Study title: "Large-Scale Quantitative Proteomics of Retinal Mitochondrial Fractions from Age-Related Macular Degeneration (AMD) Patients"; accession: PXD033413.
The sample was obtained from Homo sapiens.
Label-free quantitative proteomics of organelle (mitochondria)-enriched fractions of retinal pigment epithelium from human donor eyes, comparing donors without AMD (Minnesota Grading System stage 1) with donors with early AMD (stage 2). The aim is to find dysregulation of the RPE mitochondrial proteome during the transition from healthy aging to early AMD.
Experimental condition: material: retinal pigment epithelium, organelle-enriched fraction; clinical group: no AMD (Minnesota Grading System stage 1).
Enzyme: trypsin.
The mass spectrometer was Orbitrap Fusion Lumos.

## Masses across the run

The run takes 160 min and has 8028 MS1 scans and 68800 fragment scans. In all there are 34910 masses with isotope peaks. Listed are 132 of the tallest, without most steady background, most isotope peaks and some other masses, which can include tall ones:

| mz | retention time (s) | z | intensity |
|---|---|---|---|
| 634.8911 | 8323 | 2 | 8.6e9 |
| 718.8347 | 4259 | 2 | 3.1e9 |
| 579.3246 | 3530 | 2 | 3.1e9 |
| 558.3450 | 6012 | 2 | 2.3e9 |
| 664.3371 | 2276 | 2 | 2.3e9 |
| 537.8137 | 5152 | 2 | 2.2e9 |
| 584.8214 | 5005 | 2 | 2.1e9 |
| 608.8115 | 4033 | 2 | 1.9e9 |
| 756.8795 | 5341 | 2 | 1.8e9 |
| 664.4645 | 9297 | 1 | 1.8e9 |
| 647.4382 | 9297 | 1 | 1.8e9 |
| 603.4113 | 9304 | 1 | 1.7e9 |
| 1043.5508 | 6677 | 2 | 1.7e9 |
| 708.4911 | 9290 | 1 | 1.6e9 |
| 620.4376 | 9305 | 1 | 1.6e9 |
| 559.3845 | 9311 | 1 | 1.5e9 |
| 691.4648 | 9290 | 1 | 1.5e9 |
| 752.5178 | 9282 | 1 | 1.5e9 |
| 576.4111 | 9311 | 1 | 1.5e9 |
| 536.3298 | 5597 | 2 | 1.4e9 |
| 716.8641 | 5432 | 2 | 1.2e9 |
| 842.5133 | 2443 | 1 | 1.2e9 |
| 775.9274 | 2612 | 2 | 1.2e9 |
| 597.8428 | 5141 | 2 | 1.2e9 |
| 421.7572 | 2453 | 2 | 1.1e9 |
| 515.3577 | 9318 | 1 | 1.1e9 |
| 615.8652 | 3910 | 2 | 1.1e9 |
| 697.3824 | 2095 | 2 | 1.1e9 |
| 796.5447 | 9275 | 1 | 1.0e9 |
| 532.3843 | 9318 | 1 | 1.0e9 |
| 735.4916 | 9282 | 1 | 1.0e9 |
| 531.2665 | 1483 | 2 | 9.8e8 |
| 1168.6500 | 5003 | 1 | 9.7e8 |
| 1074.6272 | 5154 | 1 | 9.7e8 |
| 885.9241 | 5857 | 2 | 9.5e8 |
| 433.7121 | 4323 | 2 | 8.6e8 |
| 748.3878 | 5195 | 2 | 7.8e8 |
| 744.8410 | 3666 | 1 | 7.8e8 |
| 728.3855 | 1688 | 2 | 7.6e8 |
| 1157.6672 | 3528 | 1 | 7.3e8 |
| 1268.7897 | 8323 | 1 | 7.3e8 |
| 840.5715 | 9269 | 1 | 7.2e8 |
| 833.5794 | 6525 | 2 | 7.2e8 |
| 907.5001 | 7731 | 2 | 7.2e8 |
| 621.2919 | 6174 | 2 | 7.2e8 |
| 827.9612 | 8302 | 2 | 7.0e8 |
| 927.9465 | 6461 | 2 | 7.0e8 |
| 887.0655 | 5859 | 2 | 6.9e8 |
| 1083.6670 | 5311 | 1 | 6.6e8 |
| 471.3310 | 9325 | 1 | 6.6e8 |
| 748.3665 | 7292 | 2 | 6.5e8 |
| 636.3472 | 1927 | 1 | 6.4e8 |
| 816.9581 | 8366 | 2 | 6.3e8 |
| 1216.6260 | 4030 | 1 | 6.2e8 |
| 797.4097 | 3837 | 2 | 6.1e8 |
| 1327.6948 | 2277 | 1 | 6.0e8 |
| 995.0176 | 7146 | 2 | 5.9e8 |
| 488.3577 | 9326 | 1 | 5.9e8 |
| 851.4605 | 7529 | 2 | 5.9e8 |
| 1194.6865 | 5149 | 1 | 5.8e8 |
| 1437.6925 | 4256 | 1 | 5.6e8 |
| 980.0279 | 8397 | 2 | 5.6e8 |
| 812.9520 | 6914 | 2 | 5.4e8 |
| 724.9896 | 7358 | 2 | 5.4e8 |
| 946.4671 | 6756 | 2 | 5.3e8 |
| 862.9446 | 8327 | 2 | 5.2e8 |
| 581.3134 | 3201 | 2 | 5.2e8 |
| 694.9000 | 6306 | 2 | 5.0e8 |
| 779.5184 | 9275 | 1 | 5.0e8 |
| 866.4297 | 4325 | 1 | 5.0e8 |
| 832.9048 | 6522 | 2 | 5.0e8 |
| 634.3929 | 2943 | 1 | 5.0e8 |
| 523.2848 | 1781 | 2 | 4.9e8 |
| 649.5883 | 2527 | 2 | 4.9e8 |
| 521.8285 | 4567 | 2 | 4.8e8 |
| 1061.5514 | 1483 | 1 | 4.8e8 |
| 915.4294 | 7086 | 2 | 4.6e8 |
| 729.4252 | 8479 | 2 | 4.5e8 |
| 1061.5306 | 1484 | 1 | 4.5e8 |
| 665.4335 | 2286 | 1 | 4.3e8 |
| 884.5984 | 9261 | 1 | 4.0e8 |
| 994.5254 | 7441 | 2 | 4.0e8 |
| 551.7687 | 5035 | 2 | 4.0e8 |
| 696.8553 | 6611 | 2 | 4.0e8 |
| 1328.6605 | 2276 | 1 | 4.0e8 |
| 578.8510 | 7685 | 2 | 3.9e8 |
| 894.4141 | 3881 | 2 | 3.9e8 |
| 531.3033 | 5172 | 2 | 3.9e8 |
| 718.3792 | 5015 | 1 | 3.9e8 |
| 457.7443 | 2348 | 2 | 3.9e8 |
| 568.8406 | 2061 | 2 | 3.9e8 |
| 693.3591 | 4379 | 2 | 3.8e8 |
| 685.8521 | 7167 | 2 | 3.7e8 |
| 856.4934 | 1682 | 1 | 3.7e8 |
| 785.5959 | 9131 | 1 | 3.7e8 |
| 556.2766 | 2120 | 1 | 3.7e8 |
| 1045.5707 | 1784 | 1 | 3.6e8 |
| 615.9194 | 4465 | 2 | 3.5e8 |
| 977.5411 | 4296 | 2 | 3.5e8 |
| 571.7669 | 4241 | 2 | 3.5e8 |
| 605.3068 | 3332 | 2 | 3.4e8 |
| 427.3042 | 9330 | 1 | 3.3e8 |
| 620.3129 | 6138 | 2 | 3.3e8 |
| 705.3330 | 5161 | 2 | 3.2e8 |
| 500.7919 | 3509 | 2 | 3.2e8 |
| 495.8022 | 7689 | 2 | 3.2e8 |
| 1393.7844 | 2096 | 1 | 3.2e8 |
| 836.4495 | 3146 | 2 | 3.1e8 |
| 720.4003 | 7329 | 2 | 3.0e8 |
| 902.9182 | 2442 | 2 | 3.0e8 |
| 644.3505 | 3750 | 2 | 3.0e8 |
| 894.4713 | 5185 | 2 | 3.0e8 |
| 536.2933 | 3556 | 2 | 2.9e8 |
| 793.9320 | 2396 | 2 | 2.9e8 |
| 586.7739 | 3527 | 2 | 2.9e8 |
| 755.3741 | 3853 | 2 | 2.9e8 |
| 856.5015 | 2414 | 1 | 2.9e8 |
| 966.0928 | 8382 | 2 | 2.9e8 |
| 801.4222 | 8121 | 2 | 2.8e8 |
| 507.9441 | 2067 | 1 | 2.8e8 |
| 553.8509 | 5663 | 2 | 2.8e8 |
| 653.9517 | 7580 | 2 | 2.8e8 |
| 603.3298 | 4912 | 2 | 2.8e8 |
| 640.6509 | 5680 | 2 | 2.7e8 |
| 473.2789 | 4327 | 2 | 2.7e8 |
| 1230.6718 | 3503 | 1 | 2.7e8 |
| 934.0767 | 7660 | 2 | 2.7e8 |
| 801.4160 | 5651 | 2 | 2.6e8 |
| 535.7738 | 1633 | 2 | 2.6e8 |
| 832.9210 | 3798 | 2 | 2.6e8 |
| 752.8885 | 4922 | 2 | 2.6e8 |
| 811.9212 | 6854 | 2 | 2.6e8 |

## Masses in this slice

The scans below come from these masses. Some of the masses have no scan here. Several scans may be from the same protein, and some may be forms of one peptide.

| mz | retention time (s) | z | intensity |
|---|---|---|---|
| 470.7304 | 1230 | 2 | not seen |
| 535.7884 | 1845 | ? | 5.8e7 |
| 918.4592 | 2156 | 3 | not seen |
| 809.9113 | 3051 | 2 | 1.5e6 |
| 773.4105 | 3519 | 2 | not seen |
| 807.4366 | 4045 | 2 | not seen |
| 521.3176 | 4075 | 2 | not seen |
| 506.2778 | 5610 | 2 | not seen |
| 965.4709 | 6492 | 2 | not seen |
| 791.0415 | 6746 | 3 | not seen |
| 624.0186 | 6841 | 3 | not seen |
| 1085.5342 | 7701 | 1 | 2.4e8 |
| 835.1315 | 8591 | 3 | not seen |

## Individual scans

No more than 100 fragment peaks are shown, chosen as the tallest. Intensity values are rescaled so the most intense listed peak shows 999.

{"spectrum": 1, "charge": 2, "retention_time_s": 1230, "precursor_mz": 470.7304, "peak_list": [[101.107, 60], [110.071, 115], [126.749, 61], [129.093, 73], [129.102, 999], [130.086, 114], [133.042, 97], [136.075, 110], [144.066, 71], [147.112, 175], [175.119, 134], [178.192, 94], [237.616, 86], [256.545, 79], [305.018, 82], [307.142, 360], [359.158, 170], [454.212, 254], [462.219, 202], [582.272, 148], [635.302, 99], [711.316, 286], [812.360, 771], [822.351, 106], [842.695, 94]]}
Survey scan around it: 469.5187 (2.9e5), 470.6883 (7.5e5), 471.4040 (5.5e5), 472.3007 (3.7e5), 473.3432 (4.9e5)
Annotation: a1 101.107, y1-H2O 129.102, y1-NH3 130.086, imm(C(cam)) 133.042, y1 147.112, y2 307.142, internal TEQ 359.158, y3 454.212, parent-NH3²⁺ 462.219, y4 582.272, y5 711.316, y6 812.360
Top hit: KTEQFC[Carbamidomethyl]K [firm]

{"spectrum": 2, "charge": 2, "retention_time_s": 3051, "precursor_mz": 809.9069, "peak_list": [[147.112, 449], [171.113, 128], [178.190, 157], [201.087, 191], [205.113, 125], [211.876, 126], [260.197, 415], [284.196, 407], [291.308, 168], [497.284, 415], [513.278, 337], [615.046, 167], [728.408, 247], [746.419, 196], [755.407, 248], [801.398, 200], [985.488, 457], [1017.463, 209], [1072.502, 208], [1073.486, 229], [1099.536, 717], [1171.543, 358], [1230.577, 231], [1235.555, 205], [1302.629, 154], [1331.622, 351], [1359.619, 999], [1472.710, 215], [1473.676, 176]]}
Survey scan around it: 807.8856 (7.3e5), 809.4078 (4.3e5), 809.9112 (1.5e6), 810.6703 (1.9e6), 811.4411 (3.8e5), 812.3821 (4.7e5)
Annotation: y1 147.112, y2 260.197, b4 513.278, b6 755.407, parent-NH3²⁺ 801.398, b8 985.488, b9 1099.536, b10 1230.577, y11-H2O 1331.622, b11 1359.619, b12 1472.710
Top hit: RIQDLETENMELK [firm]

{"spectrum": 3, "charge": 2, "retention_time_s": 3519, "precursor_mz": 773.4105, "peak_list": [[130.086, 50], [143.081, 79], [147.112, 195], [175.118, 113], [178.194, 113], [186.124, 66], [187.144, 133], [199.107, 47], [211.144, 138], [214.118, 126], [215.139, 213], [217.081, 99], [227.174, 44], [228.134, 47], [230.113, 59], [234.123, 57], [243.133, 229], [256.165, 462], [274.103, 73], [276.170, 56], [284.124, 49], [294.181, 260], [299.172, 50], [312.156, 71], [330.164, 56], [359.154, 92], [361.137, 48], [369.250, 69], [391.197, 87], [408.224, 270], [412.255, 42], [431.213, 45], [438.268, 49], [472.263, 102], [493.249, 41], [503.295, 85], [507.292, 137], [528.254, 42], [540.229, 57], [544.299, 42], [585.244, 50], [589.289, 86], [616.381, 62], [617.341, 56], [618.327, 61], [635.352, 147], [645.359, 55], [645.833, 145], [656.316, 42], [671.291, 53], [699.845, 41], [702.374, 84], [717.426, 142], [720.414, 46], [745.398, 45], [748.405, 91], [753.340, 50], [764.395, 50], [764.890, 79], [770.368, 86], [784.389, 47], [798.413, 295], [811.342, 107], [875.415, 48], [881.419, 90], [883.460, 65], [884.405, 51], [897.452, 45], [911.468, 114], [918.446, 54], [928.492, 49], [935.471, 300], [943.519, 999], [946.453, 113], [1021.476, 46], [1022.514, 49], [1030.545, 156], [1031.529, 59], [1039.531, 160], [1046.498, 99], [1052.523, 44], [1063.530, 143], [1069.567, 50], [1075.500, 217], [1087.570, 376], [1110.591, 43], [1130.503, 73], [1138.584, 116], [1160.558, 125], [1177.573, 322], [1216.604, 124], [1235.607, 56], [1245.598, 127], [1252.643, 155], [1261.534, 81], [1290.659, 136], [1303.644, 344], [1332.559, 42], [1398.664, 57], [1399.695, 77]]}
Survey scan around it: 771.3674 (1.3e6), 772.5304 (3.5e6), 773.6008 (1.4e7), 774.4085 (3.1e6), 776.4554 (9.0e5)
Annotation: y1-NH3 130.086, b2 143.081, y1 147.112, internal VN-CO 186.124, internal VN 214.118, internal LL 227.174, internal LN 228.134, b3 256.165, y2-H2O 276.170, y2 294.181, b4 369.250, y3-NH3 391.197, y3 408.224, internal ALLN 412.255, internal LNQH 493.249, y4 507.292, internal HYQV 528.254, y9²⁺ 589.289, y5-NH3 618.327, y5 635.352, y10²⁺ 645.833, y11²⁺ 702.374, a7 720.414, b7 748.405, parent-NH3²⁺ 764.890, y6 798.413, b8 911.468, y7-NH3 918.446, y7 935.471, b9 1039.531, y8-NH3 1046.498, y8 1063.530, y9 1177.573, b11-NH3 1235.607, b11 1252.643, y10 1290.659
Top hit: AALLNQHYQVNFK [firm]

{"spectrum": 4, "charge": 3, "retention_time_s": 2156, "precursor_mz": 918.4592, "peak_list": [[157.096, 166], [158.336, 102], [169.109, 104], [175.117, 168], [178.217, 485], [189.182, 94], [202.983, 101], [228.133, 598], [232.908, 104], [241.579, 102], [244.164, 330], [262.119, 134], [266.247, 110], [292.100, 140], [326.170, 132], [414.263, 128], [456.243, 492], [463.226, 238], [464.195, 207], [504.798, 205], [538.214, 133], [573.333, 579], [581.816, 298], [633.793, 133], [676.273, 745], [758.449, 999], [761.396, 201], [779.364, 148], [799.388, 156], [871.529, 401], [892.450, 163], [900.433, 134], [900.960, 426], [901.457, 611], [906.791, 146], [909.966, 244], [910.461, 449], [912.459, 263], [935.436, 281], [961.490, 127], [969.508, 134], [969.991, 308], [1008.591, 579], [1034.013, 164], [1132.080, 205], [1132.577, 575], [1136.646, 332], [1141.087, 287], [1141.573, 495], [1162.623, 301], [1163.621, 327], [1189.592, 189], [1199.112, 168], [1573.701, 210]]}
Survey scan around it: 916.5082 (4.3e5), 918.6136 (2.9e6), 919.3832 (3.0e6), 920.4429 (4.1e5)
Annotation: b2 157.096, y1 175.117, b3 228.133, internal FGG 262.119, internal PVE 326.170, internal PVEH 463.226, y9²⁺ 504.798, y5 573.333, y7 758.449, y8 871.529, y17-H2O²⁺ 900.960, y17-NH3²⁺ 901.457, y17²⁺ 909.966, y17²⁺+i 910.461, parent-H2O³⁺ 912.459, b9 935.436, y18-NH3²⁺ 969.991, y9 1008.591, y19-H2O²⁺ 1034.013, y21-H2O²⁺ 1132.080, y10 1136.646, y21²⁺ 1141.087, y22-NH3²⁺ 1189.592
Top hit: GVAMNPVEHPFGGGNH[Oxidation]QHIGKPSTIR [tentative]; GVAMNPVEHP[Oxidation]FGGGNHQHIGKPSTIR [speculative]; GVAM[Oxidation]NPVEHPFGGGNHQHIGKPSTIR [speculative]
The fragments leave the site open.

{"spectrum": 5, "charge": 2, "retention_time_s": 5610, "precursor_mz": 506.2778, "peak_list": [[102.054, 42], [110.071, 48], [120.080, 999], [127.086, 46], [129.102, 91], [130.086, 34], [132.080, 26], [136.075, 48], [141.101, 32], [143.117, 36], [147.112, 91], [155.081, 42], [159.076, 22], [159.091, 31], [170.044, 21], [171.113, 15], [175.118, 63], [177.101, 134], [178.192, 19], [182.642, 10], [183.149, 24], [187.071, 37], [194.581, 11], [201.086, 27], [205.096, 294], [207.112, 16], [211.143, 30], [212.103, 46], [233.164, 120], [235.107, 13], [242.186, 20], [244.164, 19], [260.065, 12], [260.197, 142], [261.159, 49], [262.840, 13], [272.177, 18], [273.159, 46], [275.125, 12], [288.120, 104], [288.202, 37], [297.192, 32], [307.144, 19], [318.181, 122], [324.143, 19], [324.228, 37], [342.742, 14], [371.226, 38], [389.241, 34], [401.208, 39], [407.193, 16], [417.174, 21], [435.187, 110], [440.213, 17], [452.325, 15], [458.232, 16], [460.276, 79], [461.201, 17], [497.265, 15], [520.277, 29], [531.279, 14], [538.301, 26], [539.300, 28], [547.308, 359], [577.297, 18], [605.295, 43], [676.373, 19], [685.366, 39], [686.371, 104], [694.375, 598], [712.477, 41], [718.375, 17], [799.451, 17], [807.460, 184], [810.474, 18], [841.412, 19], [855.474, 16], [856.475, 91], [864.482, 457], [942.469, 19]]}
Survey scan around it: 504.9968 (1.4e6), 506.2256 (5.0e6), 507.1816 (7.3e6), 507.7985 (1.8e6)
Annotation: imm(E) 102.054, imm(F) 120.080, y1-H2O 129.102, y1-NH3 130.086, internal GL-CO 143.117, y1 147.112, internal SA 159.076, internal GL 171.113, a2 177.101, internal AE 201.086, b2 205.096, internal FS-CO 207.112, internal LF-CO 233.164, internal FS 235.107, y2-H2O 242.186, y2 260.197, internal LF 261.159, internal SAE 288.120, b3 318.181, y3-H2O 371.226, y3 389.241, internal FSAE 435.187, y4 460.276, y5 547.308, y6 694.375, y7 807.460, y8 864.482
Top hit: FGLFSAEIK [firm]

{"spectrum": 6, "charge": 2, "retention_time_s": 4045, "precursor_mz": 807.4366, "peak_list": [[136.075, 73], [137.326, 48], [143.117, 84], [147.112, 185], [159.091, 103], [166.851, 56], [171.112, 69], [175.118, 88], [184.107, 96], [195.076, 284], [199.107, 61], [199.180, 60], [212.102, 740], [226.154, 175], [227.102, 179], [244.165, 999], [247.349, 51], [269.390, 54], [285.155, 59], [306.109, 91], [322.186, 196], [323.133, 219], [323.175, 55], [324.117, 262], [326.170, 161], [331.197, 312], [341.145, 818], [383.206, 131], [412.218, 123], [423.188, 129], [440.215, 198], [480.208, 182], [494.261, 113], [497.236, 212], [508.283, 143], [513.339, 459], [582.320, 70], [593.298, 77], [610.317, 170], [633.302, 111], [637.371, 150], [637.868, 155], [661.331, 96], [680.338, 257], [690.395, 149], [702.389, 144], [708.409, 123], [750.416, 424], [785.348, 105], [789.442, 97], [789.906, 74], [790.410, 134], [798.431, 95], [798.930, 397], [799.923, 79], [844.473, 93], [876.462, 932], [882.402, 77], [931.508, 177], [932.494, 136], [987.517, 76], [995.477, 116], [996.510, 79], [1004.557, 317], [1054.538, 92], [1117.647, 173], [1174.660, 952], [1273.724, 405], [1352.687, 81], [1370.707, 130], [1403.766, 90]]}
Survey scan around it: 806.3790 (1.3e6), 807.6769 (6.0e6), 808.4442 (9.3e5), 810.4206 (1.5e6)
Annotation: imm(Y) 136.075, internal GL-CO 143.117, y1 147.112, imm(W) 159.091, internal GL 171.112, a2 184.107, b2-NH3 195.076, internal PE-CO 199.107, b2 212.102, y2-H2O 226.154, internal PE 227.102, y2 244.165, b3-H2O 323.133, b3-NH3 324.117, internal PEV 326.170, y3 331.197, b3 341.145, internal PVW 383.206, a4 412.218, b4-NH3 423.188, b4 440.215, b5-NH3 480.208, y4 494.261, b5 497.236, a6 582.320, b6-NH3 593.298, b6 610.317, internal PVWYS 633.302, y11²⁺ 637.371, y11²⁺+i 637.868, y5 680.338, y13²⁺ 750.416, parent-H2O²⁺ 798.431, parent-NH3²⁺ 798.930, y7 876.462, y8-NH3 987.517, y8 1004.557, y9 1117.647, y10 1174.660, y11 1273.724, b12-H2O 1352.687, b12 1370.707
Top hit: NPEVGLKPVWYSPK [firm]

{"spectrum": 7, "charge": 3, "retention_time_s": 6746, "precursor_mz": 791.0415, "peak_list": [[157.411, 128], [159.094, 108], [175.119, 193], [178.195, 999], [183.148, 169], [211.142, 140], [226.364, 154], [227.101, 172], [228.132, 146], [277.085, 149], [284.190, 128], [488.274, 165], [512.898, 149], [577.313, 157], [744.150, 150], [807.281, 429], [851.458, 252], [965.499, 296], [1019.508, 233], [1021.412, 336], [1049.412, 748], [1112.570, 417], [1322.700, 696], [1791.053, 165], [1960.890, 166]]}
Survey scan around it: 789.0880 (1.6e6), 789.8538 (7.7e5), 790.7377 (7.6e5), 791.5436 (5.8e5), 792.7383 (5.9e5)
Annotation: y1 175.119, internal PL-CO 183.148, internal PL 211.142, internal EP 227.101, internal NL 228.132, b6 807.281, y7 851.458, y8 965.499, a8 1021.412, b8 1049.412, y9 1112.570, y11 1322.700
Top hit: RC[Carbamidomethyl]C[Carbamidomethyl]ESNLEPLFNGYIETLR [good]

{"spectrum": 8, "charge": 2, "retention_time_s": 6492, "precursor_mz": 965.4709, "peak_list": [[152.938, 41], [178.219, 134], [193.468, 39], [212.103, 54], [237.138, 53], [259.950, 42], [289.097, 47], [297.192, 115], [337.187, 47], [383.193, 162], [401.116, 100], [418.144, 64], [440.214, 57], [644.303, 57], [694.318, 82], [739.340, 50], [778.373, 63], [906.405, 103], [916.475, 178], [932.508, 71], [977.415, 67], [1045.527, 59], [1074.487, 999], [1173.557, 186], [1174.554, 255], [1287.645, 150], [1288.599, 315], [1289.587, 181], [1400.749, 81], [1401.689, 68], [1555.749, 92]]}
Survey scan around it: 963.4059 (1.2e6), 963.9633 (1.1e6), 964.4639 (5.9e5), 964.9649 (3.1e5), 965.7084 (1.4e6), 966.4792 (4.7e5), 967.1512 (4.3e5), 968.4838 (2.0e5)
Annotation: internal GPG 212.103, internal PGID 383.193, y6 694.318, y15²⁺ 778.373, y8 906.405, y10 1074.487, y11 1173.557, y11+i 1174.554, y12 1288.599, y13 1401.689, b16 1555.749
Top hit: GFIGPGIDVPAPDMSTGE[Methyl]R [speculative]; GFIGPGIDVPAPDMSTGER[Methyl] [speculative]
The fragments leave the site open.

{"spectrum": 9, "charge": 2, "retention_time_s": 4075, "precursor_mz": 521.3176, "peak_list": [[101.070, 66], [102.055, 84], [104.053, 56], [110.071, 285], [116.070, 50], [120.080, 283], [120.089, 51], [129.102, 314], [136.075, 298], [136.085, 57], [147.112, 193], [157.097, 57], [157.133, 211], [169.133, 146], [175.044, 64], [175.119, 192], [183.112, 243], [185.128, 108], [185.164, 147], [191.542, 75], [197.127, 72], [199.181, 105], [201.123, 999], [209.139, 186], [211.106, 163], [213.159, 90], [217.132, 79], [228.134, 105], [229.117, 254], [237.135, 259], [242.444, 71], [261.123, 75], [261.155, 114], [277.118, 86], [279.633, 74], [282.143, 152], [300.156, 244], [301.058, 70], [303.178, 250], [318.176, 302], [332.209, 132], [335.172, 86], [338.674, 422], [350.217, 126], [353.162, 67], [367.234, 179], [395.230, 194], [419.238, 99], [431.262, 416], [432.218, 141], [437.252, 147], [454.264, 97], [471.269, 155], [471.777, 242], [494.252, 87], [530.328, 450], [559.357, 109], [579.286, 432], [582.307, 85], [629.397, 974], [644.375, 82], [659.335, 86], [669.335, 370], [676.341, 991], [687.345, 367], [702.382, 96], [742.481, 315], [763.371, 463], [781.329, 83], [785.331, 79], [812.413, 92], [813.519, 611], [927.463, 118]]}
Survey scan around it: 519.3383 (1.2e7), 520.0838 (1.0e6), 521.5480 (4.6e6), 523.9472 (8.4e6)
Annotation: a1 102.055, y1-H2O 129.102, y1 147.112, a2 201.123, b2-H2O 211.106, b2 229.117, y2 261.155, b3-H2O 282.143, b3 300.156, y3 318.176, b4-H2O 395.230, y4 431.262, y5 530.328, y6 629.397, y7 742.481, y8 813.519
Top hit: EVAIVVLGNK [firm]

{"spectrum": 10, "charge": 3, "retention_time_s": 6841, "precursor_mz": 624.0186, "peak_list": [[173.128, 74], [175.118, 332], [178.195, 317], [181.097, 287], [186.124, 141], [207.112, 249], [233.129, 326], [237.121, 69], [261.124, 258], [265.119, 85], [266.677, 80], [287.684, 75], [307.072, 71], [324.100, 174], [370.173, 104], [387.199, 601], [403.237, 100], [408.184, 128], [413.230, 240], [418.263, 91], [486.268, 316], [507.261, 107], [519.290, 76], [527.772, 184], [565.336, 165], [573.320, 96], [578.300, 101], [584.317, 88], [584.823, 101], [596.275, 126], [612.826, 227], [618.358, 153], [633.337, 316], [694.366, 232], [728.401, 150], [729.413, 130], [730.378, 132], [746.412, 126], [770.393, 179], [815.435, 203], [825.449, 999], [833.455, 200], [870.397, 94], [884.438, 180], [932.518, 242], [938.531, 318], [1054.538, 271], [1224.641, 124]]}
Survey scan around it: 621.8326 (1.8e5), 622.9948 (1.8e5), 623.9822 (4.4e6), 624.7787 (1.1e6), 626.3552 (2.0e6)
Annotation: y7²⁺ 413.230, y4 418.263, internal PYFV 507.261, b5 519.290, y5 565.336, internal PYFVA 578.300, b6 618.358, y6 728.401, b7 746.412, b8-H2O 815.435, y7 825.449, b8 833.455, b9 932.518, y8 938.531
Top hit: SKGVFVQSVLPYFVATK [firm]
Another precursor seems to contribute: YC[Carbamidomethyl]GKPYTYAYGLGLNHFVPDR, charge 4, m/z 623.55; its peaks: y1 175.118, b2 324.100, y3 387.199, y4 486.268, y5 633.337, y6 770.393, y7 884.438, y9 1054.538, y11 1224.641

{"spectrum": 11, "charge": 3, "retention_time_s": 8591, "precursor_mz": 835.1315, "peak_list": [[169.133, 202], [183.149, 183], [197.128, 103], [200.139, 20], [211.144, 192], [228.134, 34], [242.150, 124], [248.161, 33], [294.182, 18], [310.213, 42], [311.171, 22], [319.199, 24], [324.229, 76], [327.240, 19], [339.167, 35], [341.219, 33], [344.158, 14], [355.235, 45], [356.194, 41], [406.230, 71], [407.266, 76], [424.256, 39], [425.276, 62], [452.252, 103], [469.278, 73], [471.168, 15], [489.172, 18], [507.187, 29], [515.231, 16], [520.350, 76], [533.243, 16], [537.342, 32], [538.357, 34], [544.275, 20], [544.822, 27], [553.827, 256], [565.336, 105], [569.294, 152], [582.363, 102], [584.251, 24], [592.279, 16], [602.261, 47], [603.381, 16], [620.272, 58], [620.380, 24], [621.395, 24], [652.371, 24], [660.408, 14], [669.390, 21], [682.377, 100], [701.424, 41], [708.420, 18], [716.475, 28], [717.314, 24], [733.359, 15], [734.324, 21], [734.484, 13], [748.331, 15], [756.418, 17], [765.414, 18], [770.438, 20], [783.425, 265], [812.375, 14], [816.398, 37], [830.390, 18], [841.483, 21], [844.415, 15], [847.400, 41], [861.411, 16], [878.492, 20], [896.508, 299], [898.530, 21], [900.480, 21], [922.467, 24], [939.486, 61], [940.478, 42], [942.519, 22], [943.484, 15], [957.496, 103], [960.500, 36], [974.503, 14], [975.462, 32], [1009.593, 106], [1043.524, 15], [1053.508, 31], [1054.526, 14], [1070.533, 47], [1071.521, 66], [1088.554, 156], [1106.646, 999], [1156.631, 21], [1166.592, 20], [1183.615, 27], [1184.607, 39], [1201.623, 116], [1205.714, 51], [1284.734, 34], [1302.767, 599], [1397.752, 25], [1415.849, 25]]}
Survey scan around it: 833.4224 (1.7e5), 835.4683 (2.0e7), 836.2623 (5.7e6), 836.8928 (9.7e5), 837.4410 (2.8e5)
Annotation: internal PV-CO 169.133, internal LP-CO 183.149, internal PV 197.128, internal LN-CO 200.139, internal LP 211.144, internal LN 228.134, b3 242.150, y2 248.161, internal PVP 294.182, internal LPV 310.213, y3 319.199, internal PLL 324.229, a4 327.240, internal ILN 341.219, b4 355.235, y4 406.230, internal LPVP 407.266, internal PLLT 425.276, b5-NH3 452.252, b5 469.278, internal PVPLL 520.350, internal PLLTI 538.357, y10-H2O²⁺ 544.822, y10²⁺ 553.827, b6-NH3 565.336, y5 569.294, b6 582.363, internal PVPLLT 621.395, b7-NH3 652.371, b7 669.390, y6 682.377, internal PLLTIY 701.424, b8 756.418, y7-H2O 765.414, y7 783.425, y8-H2O 878.492, y8 896.508, b10 900.480, b11-H2O 939.486, b11-NH3 940.478, b11 957.496, y9 1009.593, b12-H2O 1070.533, b12-NH3 1071.521, y10 1106.646, b13-H2O 1183.615, b13-NH3 1184.607, b13 1201.623, y11 1205.714, y12 1302.767, b15 1397.752, y13 1415.849
Top hit: GAILNISSGSGMLPVPLLTIYSATK [firm]

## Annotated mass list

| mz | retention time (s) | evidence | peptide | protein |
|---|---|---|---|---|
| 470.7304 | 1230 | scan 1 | KTEQFC[Carbamidomethyl]K | CPT2 |
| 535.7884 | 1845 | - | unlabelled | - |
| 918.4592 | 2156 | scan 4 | GVAMNPVEHPFGGGNH[Oxidation]QHIGKPSTIR (site uncertain) | RPL8 |
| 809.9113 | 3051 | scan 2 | RIQDLETENMELK | GULP1 |
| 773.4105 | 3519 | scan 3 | AALLNQHYQVNFK | EPRS1 |
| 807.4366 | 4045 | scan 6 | NPEVGLKPVWYSPK | EPRS1 |
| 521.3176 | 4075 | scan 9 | EVAIVVLGNK | NKIRAS1 |
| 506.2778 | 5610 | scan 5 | FGLFSAEIK | PI4KA (or a close relative) |
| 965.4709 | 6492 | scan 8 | GFIGPGIDVPAPDMSTGE[Methyl]R (only a guess) | GLUD1, if the peptide is right |
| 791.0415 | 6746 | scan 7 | RC[Carbamidomethyl]C[Carbamidomethyl]ESNLEPLFNGYIETLR | - |
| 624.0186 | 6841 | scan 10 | SKGVFVQSVLPYFVATK | HSD17B12 |
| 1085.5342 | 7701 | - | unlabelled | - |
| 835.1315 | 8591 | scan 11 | GAILNISSGSGMLPVPLLTIYSATK | HSD17B12 |

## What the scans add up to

- Scans 3 and 6: 2 peptides of Bifunctional glutamate/proline--tRNA ligase (EPRS1, P07814). These scans cover residues 217-229 and 536-549 of its 1512 residues.
- Scans 10 and 11: 2 peptides of Very-long-chain 3-oxoacyl-CoA reductase (HSD17B12, Q53GQ0). These scans cover residues 182-206 and 222-238 of its 312 residues.